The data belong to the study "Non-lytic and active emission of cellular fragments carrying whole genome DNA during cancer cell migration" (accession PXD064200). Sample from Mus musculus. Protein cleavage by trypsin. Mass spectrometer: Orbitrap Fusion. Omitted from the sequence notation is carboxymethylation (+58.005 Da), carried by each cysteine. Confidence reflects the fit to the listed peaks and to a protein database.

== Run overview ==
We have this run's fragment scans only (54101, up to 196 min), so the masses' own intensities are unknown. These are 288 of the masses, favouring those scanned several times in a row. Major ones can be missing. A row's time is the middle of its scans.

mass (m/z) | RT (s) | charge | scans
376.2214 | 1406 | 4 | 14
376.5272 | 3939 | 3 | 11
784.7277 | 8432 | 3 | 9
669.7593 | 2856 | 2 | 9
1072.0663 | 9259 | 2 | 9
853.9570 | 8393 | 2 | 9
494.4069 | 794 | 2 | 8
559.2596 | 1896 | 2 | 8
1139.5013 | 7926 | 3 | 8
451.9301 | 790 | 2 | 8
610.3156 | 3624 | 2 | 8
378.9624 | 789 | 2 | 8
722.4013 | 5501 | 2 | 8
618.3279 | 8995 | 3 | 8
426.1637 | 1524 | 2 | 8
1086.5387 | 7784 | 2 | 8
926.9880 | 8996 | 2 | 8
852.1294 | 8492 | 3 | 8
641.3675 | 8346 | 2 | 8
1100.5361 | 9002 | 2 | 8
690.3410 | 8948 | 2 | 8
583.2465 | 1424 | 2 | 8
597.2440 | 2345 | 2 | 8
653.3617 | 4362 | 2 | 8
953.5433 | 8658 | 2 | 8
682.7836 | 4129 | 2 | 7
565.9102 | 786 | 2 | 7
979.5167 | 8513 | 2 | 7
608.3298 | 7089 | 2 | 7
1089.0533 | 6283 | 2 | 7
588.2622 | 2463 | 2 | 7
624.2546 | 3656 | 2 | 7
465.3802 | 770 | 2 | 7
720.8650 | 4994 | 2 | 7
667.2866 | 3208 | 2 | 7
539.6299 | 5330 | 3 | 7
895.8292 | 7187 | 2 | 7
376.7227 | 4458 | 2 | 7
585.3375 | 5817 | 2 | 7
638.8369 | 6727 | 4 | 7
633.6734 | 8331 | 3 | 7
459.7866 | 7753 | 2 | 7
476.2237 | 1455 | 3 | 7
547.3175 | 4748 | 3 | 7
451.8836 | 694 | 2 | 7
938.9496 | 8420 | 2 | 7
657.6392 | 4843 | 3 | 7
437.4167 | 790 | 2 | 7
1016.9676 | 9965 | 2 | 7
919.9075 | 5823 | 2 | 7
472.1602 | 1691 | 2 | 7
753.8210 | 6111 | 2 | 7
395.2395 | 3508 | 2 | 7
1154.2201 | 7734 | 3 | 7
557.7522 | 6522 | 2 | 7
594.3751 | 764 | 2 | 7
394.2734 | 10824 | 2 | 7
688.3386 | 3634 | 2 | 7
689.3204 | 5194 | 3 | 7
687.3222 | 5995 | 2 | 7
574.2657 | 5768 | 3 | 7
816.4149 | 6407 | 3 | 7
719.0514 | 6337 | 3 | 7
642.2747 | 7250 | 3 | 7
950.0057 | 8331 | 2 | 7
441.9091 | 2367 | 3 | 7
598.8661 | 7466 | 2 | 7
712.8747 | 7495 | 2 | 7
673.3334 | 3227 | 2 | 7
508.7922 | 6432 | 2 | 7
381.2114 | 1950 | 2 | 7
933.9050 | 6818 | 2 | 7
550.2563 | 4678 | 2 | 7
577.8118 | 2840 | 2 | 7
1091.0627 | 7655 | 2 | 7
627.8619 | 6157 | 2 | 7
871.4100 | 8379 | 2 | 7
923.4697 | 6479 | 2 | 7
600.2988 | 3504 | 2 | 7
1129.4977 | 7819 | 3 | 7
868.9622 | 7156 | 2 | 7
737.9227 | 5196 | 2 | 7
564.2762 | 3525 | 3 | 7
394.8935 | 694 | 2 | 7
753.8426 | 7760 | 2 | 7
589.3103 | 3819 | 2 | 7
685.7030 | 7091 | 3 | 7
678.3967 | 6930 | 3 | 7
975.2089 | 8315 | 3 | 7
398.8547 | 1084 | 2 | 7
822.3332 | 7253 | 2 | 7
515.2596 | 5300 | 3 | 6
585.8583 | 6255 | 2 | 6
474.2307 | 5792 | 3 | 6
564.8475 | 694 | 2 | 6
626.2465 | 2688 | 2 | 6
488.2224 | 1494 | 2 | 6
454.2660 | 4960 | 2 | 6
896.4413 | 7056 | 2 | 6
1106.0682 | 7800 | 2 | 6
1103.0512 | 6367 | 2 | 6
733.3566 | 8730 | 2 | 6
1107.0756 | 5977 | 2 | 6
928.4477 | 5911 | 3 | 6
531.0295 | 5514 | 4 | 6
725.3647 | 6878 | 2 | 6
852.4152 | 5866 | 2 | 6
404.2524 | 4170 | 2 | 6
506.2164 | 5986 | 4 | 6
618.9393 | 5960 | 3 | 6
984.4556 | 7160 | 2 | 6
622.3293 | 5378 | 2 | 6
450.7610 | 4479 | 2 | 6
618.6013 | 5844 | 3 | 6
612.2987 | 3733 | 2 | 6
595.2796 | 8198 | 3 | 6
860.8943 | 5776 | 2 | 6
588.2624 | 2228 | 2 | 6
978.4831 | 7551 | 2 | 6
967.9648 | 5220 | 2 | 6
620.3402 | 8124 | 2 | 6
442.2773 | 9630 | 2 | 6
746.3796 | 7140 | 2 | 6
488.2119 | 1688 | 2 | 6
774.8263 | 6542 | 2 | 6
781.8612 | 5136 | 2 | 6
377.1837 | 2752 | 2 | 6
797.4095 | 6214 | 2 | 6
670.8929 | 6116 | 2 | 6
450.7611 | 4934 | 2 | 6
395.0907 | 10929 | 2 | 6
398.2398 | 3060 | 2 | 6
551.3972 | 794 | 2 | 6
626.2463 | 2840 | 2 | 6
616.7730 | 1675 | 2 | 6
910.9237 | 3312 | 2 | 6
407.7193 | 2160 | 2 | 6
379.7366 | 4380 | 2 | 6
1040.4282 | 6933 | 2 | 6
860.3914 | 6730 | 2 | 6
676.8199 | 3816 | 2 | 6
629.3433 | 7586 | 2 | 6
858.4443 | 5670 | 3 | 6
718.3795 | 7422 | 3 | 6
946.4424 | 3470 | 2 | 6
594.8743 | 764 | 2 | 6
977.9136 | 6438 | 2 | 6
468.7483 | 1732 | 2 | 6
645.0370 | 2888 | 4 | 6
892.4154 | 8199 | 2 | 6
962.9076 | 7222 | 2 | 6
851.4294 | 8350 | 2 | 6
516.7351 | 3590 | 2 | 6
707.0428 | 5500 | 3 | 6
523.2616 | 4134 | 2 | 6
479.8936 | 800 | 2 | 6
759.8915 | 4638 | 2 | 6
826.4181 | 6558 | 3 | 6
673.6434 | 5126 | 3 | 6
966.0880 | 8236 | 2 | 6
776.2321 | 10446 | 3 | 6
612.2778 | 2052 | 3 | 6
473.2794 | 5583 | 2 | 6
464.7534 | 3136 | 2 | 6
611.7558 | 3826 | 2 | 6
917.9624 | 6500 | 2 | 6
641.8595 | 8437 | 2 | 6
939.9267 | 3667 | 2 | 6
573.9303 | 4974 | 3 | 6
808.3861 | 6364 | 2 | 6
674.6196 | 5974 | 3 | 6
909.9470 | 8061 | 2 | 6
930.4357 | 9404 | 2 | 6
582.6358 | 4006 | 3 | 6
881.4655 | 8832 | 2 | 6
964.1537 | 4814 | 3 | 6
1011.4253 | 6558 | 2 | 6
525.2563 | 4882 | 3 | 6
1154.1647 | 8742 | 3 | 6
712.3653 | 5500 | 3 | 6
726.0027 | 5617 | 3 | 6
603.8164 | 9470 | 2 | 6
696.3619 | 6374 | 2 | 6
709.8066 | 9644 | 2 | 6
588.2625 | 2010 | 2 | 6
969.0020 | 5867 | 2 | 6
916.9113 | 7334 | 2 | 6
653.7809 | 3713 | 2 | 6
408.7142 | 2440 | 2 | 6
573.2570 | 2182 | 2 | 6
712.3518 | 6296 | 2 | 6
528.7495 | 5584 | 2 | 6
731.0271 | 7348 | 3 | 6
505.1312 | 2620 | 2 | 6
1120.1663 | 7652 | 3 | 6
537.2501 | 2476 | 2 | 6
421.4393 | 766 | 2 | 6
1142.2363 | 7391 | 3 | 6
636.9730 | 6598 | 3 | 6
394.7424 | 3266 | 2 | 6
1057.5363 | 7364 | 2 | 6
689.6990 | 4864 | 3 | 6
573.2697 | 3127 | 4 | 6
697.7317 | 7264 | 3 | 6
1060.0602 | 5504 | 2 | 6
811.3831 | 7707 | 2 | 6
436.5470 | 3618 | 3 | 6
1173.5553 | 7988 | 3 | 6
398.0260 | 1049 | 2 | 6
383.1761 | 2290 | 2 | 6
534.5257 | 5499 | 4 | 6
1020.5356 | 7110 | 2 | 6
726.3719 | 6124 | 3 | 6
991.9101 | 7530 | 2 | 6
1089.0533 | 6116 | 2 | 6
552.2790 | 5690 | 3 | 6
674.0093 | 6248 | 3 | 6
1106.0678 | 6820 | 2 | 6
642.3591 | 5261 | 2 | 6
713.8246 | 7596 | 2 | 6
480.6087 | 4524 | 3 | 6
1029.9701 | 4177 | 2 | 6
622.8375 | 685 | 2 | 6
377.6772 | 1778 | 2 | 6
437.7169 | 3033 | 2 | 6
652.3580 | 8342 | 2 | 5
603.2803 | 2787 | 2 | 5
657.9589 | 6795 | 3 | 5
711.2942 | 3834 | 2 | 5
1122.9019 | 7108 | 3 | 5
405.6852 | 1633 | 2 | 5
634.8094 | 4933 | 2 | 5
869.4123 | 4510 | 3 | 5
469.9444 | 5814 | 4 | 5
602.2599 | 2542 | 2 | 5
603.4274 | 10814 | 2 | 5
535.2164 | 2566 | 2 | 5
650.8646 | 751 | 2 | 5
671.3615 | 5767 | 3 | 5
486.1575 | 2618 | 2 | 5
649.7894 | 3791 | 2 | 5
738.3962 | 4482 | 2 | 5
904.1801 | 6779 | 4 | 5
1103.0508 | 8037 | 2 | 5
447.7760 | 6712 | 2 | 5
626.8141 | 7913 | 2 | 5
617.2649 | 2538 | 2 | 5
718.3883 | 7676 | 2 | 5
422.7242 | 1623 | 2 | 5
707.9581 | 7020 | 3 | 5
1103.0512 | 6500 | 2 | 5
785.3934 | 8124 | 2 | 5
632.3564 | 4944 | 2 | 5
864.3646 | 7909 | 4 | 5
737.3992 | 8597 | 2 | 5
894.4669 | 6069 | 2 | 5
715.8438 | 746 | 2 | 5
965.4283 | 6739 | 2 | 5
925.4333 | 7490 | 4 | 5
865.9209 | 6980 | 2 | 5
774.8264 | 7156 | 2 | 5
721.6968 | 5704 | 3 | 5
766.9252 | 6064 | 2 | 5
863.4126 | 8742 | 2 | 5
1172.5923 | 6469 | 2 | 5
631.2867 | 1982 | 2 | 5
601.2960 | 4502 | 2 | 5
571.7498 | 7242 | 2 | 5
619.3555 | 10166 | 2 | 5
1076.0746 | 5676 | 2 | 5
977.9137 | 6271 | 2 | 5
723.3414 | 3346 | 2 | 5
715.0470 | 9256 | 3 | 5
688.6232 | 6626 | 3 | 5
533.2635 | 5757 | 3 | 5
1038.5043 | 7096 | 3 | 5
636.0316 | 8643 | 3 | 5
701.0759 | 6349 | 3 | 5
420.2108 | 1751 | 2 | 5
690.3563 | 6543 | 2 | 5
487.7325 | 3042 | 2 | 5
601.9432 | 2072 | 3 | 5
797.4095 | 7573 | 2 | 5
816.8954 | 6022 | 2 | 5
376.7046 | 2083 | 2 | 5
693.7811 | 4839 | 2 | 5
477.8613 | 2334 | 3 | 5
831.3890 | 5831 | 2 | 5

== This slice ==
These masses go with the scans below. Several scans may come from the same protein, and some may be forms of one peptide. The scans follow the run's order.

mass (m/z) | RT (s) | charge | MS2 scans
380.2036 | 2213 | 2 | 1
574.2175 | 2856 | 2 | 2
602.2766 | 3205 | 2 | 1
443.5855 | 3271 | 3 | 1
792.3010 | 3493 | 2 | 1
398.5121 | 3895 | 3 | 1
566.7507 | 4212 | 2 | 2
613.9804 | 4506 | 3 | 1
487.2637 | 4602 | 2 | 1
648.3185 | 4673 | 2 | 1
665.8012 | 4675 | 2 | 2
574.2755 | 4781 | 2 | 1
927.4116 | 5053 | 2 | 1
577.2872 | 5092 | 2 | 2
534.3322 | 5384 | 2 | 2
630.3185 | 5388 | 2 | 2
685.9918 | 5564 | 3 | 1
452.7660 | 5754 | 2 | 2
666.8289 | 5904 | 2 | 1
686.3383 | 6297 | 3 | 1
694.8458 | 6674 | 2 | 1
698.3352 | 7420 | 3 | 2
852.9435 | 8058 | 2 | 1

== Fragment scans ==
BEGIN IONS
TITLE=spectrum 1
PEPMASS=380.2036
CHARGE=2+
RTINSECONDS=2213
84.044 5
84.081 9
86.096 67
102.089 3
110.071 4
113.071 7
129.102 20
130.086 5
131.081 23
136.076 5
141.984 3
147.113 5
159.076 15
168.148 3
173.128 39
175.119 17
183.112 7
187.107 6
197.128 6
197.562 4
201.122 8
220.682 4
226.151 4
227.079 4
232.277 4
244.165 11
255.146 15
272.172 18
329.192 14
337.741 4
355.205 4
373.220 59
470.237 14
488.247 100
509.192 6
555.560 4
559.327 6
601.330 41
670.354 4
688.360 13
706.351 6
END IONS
First choice: ASIDTPR (99%)
Labelled peaks: 175.119 (y1+), 272.172 (y2+), 373.220 (y3+), 488.247 (y4+), 601.330 (y5+), 688.360 (y6+), 159.076 (b2+), 255.146 (y2-NH3+), 355.205 (y3-H2O+), 470.237 (y4-H2O+), 670.354 (y6-H2O+), 131.081 (a2+), 244.165 (a3+), 173.128 (internal SI-CO), 183.112 (internal SI-H2O), 201.122 (internal SI), 86.096 (L/I immonium)

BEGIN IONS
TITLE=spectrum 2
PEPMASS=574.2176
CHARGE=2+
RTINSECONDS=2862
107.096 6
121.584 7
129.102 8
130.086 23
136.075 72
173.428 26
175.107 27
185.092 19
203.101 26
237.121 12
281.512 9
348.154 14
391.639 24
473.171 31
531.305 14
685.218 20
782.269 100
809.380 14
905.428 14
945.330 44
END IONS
First choice: TTYPCSCEK (90%)
Labelled peaks: 685.218 (y5+), 782.269 (y6+), 391.639 (y6++), 945.330 (y7+), 473.171 (y7++), 203.101 (b2+), 129.102 (y1-H2O+), 130.086 (y1-NH3+), 185.092 (b2-H2O+), 348.154 (b3-H2O+), 175.107 (a2+), 136.075 (Y immonium)

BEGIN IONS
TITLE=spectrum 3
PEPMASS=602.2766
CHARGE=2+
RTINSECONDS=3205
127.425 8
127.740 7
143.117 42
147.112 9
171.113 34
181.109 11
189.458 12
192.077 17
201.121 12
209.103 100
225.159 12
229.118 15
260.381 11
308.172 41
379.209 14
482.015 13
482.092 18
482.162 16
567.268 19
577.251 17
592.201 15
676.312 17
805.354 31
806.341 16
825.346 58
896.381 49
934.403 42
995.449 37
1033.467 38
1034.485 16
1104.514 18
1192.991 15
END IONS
First choice: AHVAPCFDASK (99%)
Labelled peaks: 147.112 (y1+), 825.346 (y7+), 896.381 (y8+), 995.449 (y9+), 209.103 (b2+), 308.172 (b3+), 379.209 (b4+), 181.109 (a2+), 143.117 (internal VA-CO), 171.113 (internal VA)

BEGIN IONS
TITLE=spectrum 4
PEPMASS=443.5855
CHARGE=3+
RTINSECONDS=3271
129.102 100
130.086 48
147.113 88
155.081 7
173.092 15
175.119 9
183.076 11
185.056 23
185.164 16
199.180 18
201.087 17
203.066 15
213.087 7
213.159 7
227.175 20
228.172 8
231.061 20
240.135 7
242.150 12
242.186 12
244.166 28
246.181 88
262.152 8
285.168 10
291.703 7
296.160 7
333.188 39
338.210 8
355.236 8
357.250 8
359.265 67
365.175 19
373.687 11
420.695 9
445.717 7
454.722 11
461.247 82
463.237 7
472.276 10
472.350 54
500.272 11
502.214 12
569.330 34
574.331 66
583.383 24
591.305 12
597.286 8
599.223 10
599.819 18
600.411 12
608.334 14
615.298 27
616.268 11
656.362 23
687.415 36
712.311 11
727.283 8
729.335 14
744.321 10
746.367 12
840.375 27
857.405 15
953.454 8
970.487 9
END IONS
First choice: IKEEDNQLIVK (99%)
Labelled peaks: 147.113 (y1+), 246.181 (y2+), 359.265 (y3+), 472.350 (y4+), 600.411 (y5+), 608.334 (y10++), 242.186 (b2+), 500.272 (b4+), 615.298 (b5+), 729.335 (b6+), 365.175 (b6++), 857.405 (b7+), 970.487 (b8+), 129.102 (y1-H2O+), 130.086 (y1-NH3+), 228.172 (y2-H2O+), 583.383 (y5-NH3+), 599.819 (y10-NH3++), 597.286 (b5-H2O+), 712.311 (b6-NH3+), 840.375 (b7-NH3+), 420.695 (b7-NH3++), 953.454 (b8-NH3+), 472.276 (a4+), 185.164 (internal IV-CO), 199.180 (internal LI-CO), 213.159 (internal IV), 227.175 (internal LI), 242.150 (internal QL), 355.236 (internal QLI), 502.214 (internal KEED)
Probably mixed in: EALLQASR [z=2] - 175.119 (y1+), 201.087 (b2+), 262.152 (y2+), 333.188 (y3+), 461.247 (y4+), 574.331 (y5+), 687.415 (y6+)

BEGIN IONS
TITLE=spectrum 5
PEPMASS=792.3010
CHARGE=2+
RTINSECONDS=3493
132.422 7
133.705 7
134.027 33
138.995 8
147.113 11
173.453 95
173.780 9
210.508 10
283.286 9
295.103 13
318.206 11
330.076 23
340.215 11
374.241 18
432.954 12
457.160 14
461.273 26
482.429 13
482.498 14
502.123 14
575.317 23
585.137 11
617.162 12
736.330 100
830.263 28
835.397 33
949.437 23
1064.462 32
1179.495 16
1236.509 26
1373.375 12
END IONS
First choice: EGCGDDNVCNSNLK (99%)
Labelled peaks: 147.113 (y1+), 374.241 (y3+), 461.273 (y4+), 575.317 (y5+), 736.330 (y6+), 835.397 (y7+), 949.437 (y8+), 1064.462 (y9+), 1179.495 (y10+), 1236.509 (y11+), 330.076 (b3-H2O+), 502.123 (b5-H2O+), 617.162 (b6-H2O+), 830.263 (b8-H2O+)

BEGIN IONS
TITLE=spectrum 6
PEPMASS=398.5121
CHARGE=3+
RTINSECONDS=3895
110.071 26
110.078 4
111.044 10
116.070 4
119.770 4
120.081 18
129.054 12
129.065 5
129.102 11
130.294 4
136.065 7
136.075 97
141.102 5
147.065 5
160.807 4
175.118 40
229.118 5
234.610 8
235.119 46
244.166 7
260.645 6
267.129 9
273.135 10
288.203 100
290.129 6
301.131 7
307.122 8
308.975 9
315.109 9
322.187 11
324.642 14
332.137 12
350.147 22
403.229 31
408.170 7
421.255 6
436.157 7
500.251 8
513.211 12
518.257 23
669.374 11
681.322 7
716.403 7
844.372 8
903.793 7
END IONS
First choice: DPHYYDDLR (99%)
Labelled peaks: 175.118 (y1+), 288.203 (y2+), 403.229 (y3+), 518.257 (y4+), 681.322 (y5+), 844.372 (y6+), 350.147 (b3+), 513.211 (b4+), 500.251 (y4-H2O+), 332.137 (b3-H2O+), 229.118 (internal DL), 235.119 (internal PH), 273.135 (internal HY-CO), 301.131 (internal HY), 110.071 (H immonium), 136.075 (Y immonium)

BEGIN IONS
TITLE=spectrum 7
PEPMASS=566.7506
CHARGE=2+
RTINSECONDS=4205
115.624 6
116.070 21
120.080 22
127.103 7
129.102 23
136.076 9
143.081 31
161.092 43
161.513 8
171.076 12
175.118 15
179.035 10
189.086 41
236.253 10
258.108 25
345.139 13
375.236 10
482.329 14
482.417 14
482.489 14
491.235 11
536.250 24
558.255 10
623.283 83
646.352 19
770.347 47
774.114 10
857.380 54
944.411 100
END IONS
First choice: STSSFSCLSR (99%)
Labelled peaks: 175.118 (y1+), 375.236 (y3+), 536.250 (y4+), 623.283 (y5+), 770.347 (y6+), 857.380 (y7+), 944.411 (y8+), 189.086 (b2+), 171.076 (b2-H2O+), 258.108 (b3-H2O+), 345.139 (b4-H2O+), 161.092 (a2+), 120.080 (F immonium)

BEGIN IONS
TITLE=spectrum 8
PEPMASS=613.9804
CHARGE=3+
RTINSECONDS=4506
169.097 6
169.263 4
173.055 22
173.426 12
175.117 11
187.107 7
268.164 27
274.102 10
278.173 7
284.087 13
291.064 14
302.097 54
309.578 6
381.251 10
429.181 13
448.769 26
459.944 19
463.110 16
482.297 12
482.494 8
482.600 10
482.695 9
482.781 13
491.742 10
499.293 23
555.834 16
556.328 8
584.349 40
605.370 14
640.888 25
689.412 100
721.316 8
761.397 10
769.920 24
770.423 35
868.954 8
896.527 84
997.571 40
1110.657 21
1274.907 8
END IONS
First choice: DGECPAVITPSKPLAQR (99%)
Labelled peaks: 175.117 (y1+), 584.349 (y5+), 896.527 (y8+), 448.769 (y8++), 997.571 (y9+), 499.293 (y9++), 1110.657 (y10+), 555.834 (y10++), 605.370 (y11++), 640.888 (y12++), 689.412 (y13++), 769.920 (y14++), 173.055 (b2+), 302.097 (b3+), 463.110 (b4+), 761.397 (y14-NH3++), 284.087 (b3-H2O+), 274.102 (a3+), 169.097 (internal PA), 268.164 (internal PAV), 291.064 (internal EC), 381.251 (internal PAVI), 429.181 (internal CPAV), 482.297 (internal PAVIT), 770.423 (y14++ M+1)

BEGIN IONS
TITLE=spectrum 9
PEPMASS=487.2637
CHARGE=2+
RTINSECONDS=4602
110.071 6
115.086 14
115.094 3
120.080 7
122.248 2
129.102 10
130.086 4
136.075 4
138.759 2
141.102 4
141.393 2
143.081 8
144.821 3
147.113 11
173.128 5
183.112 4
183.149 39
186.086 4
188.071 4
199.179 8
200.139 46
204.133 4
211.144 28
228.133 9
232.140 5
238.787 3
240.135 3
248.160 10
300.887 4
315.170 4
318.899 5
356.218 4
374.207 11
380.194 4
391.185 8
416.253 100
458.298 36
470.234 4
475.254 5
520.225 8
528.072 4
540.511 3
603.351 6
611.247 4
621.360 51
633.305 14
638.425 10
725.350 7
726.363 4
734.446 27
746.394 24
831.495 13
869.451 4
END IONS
First choice: NLIIEDEK (95%)
Labelled peaks: 147.113 (y1+), 391.185 (y3+), 520.225 (y4+), 633.305 (y5+), 746.394 (y6+), 228.133 (b2+), 129.102 (y1-H2O+), 130.086 (y1-NH3+), 200.139 (a2+), 356.218 (internal IIE)

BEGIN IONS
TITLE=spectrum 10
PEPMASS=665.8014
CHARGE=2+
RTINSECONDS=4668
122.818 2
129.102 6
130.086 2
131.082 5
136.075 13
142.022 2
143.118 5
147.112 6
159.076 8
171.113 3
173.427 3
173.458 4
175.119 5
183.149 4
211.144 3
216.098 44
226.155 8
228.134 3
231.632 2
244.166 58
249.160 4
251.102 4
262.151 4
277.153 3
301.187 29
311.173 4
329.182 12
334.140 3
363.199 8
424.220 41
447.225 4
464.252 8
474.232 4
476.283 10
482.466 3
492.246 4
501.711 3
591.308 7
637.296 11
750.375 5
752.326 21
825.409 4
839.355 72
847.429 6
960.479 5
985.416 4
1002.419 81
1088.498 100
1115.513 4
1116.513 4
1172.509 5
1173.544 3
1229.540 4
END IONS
First choice: TGGLYSCDITSR (99%)
Labelled peaks: 175.119 (y1+), 262.151 (y2+), 363.199 (y3+), 476.283 (y4+), 591.308 (y5+), 752.326 (y6+), 839.355 (y7+), 1002.419 (y8+), 501.711 (y8++), 1115.513 (y9+), 1229.540 (y11+), 159.076 (b2+), 216.098 (b3+), 329.182 (b4+), 492.246 (b5+), 311.173 (b4-H2O+), 474.232 (b5-H2O+), 131.082 (a2+), 301.187 (a4+), 464.252 (a5+), 143.118 (internal GL-CO), 171.113 (internal GL), 228.134 (internal GGL), 249.160 (internal LY-CO), 251.102 (internal YS), 277.153 (internal LY), 136.075 (Y immonium), 1116.513 (y9+ M+1)

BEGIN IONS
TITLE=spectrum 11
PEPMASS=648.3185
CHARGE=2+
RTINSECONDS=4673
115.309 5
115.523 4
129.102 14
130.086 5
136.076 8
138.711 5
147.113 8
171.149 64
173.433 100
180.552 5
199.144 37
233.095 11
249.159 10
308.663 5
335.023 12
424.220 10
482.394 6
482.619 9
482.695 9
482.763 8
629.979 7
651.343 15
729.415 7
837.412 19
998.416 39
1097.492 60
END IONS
First choice: VVVCDNGTGFVK (90%)
Labelled peaks: 147.113 (y1+), 837.412 (y8+), 998.416 (y9+), 1097.492 (y10+), 199.144 (b2+), 129.102 (y1-H2O+), 130.086 (y1-NH3+), 171.149 (a2+)

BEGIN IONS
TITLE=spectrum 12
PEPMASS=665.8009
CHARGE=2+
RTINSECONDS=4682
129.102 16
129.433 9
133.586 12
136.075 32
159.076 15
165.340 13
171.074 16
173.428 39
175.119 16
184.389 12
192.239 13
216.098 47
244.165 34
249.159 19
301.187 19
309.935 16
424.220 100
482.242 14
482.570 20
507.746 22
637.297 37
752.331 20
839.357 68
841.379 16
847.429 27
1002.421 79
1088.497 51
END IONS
Same precursor as scan 10 and at about the same time. Shared peaks include scan 10's b2+, b3+, y1+, y6+, y7+ and y8+.
First choice: TGGLYSCDITSR (98%)
Labelled peaks: 175.119 (y1+), 752.331 (y6+), 839.357 (y7+), 1002.421 (y8+), 159.076 (b2+), 216.098 (b3+), 136.075 (Y immonium)

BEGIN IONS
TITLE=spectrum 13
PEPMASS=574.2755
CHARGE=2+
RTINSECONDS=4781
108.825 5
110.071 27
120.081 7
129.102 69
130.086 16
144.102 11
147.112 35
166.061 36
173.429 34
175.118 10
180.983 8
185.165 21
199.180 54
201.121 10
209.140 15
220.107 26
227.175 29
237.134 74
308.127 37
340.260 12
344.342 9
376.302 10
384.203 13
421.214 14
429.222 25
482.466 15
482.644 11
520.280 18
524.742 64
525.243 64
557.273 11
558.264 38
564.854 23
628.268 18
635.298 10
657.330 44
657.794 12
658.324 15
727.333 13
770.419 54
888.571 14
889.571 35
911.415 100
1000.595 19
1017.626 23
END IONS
First choice: VHFEDVLCK (99%)
Labelled peaks: 147.112 (y1+), 308.127 (y2+), 421.214 (y3+), 520.280 (y4+), 635.298 (y5+), 911.415 (y7+), 524.742 (y8++), 237.134 (b2+), 384.203 (b3+), 628.268 (b5+), 727.333 (b6+), 129.102 (y1-H2O+), 130.086 (y1-NH3+), 209.140 (a2+), 110.071 (H immonium), 120.081 (F immonium), 525.243 (y8++ M+1)

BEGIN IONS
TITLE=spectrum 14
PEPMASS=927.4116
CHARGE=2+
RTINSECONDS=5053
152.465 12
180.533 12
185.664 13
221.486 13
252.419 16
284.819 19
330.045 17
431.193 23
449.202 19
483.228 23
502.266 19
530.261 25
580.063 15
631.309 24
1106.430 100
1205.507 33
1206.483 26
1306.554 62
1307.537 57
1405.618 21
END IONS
First choice: SPYTVTVGQACNPAACR (90%)
Labelled peaks: 1106.430 (y10+), 1205.507 (y11+), 1306.554 (y12+), 1405.618 (y13+), 449.202 (b4+), 431.193 (b4-H2O+), 530.261 (b5-H2O+), 631.309 (b6-H2O+)

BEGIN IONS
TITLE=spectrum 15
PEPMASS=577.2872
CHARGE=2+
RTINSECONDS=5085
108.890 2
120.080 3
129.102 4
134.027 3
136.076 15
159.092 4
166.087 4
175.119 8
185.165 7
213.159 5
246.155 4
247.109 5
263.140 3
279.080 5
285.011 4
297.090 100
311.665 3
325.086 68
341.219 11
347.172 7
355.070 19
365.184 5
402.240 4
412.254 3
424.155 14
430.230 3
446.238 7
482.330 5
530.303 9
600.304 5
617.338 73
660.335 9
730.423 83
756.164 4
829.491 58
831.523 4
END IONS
First choice: CYVLSQNLR (99%)
Labelled peaks: 175.119 (y1+), 530.303 (y4+), 617.338 (y5+), 730.423 (y6+), 829.491 (y7+), 325.086 (b2+), 424.155 (b3+), 134.027 (a1+), 297.090 (a2+), 185.165 (internal VL-CO), 213.159 (internal VL), 263.140 (internal YV), 136.076 (Y immonium)

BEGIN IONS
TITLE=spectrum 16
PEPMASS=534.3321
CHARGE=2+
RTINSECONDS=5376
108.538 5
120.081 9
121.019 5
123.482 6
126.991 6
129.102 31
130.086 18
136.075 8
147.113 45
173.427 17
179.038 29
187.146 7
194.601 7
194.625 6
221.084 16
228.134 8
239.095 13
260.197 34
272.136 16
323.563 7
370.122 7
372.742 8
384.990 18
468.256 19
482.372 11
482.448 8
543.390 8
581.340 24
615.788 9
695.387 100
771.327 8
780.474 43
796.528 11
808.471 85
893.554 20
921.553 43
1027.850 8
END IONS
First choice: S[Formyl]RPVINILK (60%); [Formyl]-SRPVINILK (25%)
Too few site-determining ions to place the modification firmly.
Labelled peaks under the best match: 147.113 (y1+), 260.197 (y2+), 796.528 (y7+), 272.136 (b2+), 468.256 (b4+), 581.340 (b5+), 695.387 (b6+), 808.471 (b7+), 921.553 (b8+), 129.102 (y1-H2O+), 130.086 (y1-NH3+), 780.474 (a7+), 893.554 (a8+), 228.134 (internal IN)

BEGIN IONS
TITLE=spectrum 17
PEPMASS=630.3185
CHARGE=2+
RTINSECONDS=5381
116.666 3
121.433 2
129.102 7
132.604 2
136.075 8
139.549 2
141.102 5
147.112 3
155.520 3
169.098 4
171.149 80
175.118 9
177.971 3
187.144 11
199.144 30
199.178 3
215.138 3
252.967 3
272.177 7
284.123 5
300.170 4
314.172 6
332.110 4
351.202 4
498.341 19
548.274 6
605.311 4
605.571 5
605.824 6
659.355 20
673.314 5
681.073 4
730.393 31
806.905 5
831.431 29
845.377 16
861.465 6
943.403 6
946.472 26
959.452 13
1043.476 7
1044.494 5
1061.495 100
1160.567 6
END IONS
First choice: VVDDTACPLLR (99%)
Labelled peaks: 175.118 (y1+), 498.341 (y4+), 659.355 (y5+), 730.393 (y6+), 831.431 (y7+), 946.472 (y8+), 1061.495 (y9+), 1160.567 (y10+), 199.144 (b2+), 314.172 (b3+), 1043.476 (y9-H2O+), 171.149 (a2+), 332.110 (internal DDT)

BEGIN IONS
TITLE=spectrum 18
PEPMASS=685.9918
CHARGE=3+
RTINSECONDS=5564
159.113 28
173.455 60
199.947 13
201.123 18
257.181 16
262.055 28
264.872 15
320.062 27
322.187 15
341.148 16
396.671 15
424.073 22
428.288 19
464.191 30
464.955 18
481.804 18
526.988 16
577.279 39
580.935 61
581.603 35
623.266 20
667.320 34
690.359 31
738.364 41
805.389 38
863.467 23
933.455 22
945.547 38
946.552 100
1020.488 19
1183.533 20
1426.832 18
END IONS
First choice: AHILACAPSNSGADLLCQR (99%)
Labelled peaks: 464.191 (y3+), 577.279 (y4+), 690.359 (y5+), 805.389 (y6+), 933.455 (y8+), 1020.488 (y9+), 322.187 (b3+), 667.320 (b6+), 738.364 (b7+)

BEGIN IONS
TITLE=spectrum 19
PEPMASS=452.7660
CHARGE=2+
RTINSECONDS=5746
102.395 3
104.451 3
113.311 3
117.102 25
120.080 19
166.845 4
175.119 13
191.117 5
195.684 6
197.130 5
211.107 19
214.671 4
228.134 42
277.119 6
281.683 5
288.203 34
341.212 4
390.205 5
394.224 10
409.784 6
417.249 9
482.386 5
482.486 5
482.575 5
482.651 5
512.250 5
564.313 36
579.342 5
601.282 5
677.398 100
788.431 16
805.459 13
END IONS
First choice: VQLFEIR (99%)
Labelled peaks: 175.119 (y1+), 288.203 (y2+), 417.249 (y3+), 564.313 (y4+), 677.398 (y5+), 805.459 (y6+), 228.134 (b2+), 788.431 (y6-NH3+), 394.224 (y6-H2O++), 211.107 (b2-NH3+), 277.119 (internal FE), 120.080 (F immonium)

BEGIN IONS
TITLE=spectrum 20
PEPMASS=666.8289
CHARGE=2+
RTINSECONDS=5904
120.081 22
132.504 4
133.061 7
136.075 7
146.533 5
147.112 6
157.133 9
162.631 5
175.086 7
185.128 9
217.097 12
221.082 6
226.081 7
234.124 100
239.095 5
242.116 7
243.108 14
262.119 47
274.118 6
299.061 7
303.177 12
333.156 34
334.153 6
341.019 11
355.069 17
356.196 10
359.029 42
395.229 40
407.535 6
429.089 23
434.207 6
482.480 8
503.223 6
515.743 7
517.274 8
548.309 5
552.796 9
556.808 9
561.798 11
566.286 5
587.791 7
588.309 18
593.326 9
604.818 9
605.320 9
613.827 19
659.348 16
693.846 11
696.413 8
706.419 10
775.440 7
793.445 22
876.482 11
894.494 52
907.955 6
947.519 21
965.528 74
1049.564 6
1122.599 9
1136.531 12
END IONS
First choice: unidentified

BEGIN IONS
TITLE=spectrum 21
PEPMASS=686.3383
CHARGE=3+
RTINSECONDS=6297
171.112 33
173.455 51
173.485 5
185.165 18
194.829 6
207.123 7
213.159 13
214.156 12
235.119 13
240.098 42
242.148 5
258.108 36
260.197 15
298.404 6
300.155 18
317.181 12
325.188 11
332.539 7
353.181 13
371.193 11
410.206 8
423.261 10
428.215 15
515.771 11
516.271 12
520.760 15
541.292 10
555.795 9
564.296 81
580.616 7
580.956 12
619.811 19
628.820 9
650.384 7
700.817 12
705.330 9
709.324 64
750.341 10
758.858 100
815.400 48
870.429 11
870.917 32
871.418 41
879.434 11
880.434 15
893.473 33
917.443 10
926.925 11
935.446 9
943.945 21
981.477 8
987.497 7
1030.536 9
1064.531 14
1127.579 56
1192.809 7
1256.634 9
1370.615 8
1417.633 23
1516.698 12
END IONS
First choice: GLEQIVCEPHNEINYLK (99%)
Labelled peaks: 260.197 (y2+), 423.261 (y3+), 650.384 (y5+), 893.473 (y7+), 1030.536 (y8+), 515.771 (y8++), 1127.579 (y9+), 564.296 (y9++), 1256.634 (y10+), 628.820 (y10++), 1417.633 (y11+), 709.324 (y11++), 1516.698 (y12+), 758.858 (y12++), 815.400 (y13++), 879.434 (y14++), 943.945 (y15++), 171.112 (b2+), 300.155 (b3+), 428.215 (b4+), 541.292 (b5+), 317.181 (y5-NH3++), 619.811 (y10-H2O++), 700.817 (y11-NH3++), 750.341 (y12-NH3++), 870.429 (y14-H2O++), 870.917 (y14-NH3++), 935.446 (y15-NH3++), 410.206 (b4-H2O+), 185.165 (internal IV-CO), 207.123 (internal PH-CO), 213.159 (internal IV), 214.156 (internal QI-CO), 235.119 (internal PH), 240.098 (internal EQ-H2O), 242.148 (internal QI), 258.108 (internal EQ), 353.181 (internal LEQ-H2O), 371.193 (internal LEQ), 705.330 (internal PHNEIN), 516.271 (y8++ M+1), 871.418 (y14-NH3++ M+1)

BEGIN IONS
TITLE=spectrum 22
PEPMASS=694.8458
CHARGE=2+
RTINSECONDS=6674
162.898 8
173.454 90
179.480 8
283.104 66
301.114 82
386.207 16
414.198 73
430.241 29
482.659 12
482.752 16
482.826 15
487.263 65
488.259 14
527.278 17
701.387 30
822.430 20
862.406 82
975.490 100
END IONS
First choice: [Formyl]-NTGIICTIGPASR (85%)
Labelled peaks: 430.241 (y4+), 487.263 (y5+), 701.387 (y7+), 862.406 (y8+), 975.490 (y9+), 301.114 (b3+), 414.198 (b4+), 527.278 (b5+), 283.104 (b3-H2O+)

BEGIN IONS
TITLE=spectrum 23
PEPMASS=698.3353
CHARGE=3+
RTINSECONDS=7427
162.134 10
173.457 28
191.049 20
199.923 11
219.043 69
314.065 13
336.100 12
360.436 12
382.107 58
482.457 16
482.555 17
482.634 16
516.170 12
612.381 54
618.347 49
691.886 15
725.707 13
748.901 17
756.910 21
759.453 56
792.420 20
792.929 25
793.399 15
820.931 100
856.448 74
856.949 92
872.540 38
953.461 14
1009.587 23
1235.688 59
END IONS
First choice: CGYAGSNFPEHIFPALVGR (99%)
Labelled peaks: 612.381 (y6+), 759.453 (y7+), 872.540 (y8+), 1009.587 (y9+), 1235.688 (y11+), 618.347 (y11++), 691.886 (y12++), 748.901 (y13++), 792.420 (y14++), 820.931 (y15++), 856.448 (y16++), 219.043 (b2+), 382.107 (b3+), 191.049 (a2+), 856.949 (y16++ M+1)

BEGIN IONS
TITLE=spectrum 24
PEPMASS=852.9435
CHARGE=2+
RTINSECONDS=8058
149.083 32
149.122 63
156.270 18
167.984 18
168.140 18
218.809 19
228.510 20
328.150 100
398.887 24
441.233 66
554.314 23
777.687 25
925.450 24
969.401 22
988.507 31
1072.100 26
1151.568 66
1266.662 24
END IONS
First choice: [Formyl]-EGLLLYNTENNVGLK (40%)
Labelled peaks: 988.507 (y9+), 1151.568 (y10+), 328.150 (b3+), 441.233 (b4+), 554.314 (b5+)

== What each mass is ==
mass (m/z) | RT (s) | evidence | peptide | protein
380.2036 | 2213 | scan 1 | ASIDTPR | Arrdc1
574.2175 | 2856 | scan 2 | TTYPCSCEK | Cd82
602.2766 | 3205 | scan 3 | AHVAPCFDASK | Flna
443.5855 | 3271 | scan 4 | IKEEDNQLIVK | Cd82
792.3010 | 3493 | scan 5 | EGCGDDNVCNSNLK | Itga6
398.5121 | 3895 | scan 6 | DPHYYDDLR | Lsr
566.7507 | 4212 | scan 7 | STSSFSCLSR | KRT2 of Homo sapiens (or a close relative), a contaminant
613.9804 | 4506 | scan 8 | DGECPAVITPSKPLAQR | Slc44a2
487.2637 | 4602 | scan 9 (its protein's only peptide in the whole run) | NLIIEDEK | Zbtb48 (rests on one peptide)
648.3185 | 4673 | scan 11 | VVVCDNGTGFVK | Actr2
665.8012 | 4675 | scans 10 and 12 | TGGLYSCDITSR | Itga6
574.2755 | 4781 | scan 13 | VHFEDVLCK | Niban2
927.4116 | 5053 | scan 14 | SPYTVTVGQACNPAACR | Flna
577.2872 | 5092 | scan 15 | CYVLSQNLR | Itga6
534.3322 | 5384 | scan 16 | S[Formyl]RPVINILK (site uncertain) | Itga6
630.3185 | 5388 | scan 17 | VVDDTACPLLR | Slc44a2
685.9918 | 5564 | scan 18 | AHILACAPSNSGADLLCQR | Mov10
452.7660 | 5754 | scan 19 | VQLFEIR | Arrdc1
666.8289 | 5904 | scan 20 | unknown | -
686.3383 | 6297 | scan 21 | GLEQIVCEPHNEINYLK | Itga6
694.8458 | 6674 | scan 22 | [Formyl]-NTGIICTIGPASR | Pkm
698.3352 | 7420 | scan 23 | CGYAGSNFPEHIFPALVGR | Actr2
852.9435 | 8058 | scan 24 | [Formyl]-EGLLLYNTENNVGLK (only a guess) | Tspan9, if the peptide is right

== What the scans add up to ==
- Scans 1 and 19: 2 peptides of Arrestin domain-containing protein 1 (Arrdc1, Q99KN1). These scans cover residues 4-10 and 113-119 of its 434 residues.
- Scans 2 and 4: 2 peptides of CD82 antigen (Cd82, P40237). These scans cover residues 170-189 of its 266 residues.
- Scans 3 and 14: 2 peptides of Filamin-A (Flna, Q8BTM8). These scans cover residues 468-484 and 1152-1162 of its 2647 residues.
- Scans 5, 10, 12, 15, 16 and 21: 5 peptides of Integrin alpha-6 (Itga6, Q61739). These scans cover residues 80-91, 154-162, 464-472, 624-637 and 875-891 of its 1091 residues.
- Scans 8 and 17: 2 peptides of Choline transporter-like protein 2 (Slc44a2, Q8BY89). These scans cover residues 155-171 and 395-405 of its 706 residues.
- Scans 11 and 23: 2 peptides of Actin-related protein 2 (Actr2, P61161). These scans cover residues 8-38 of its 394 residues.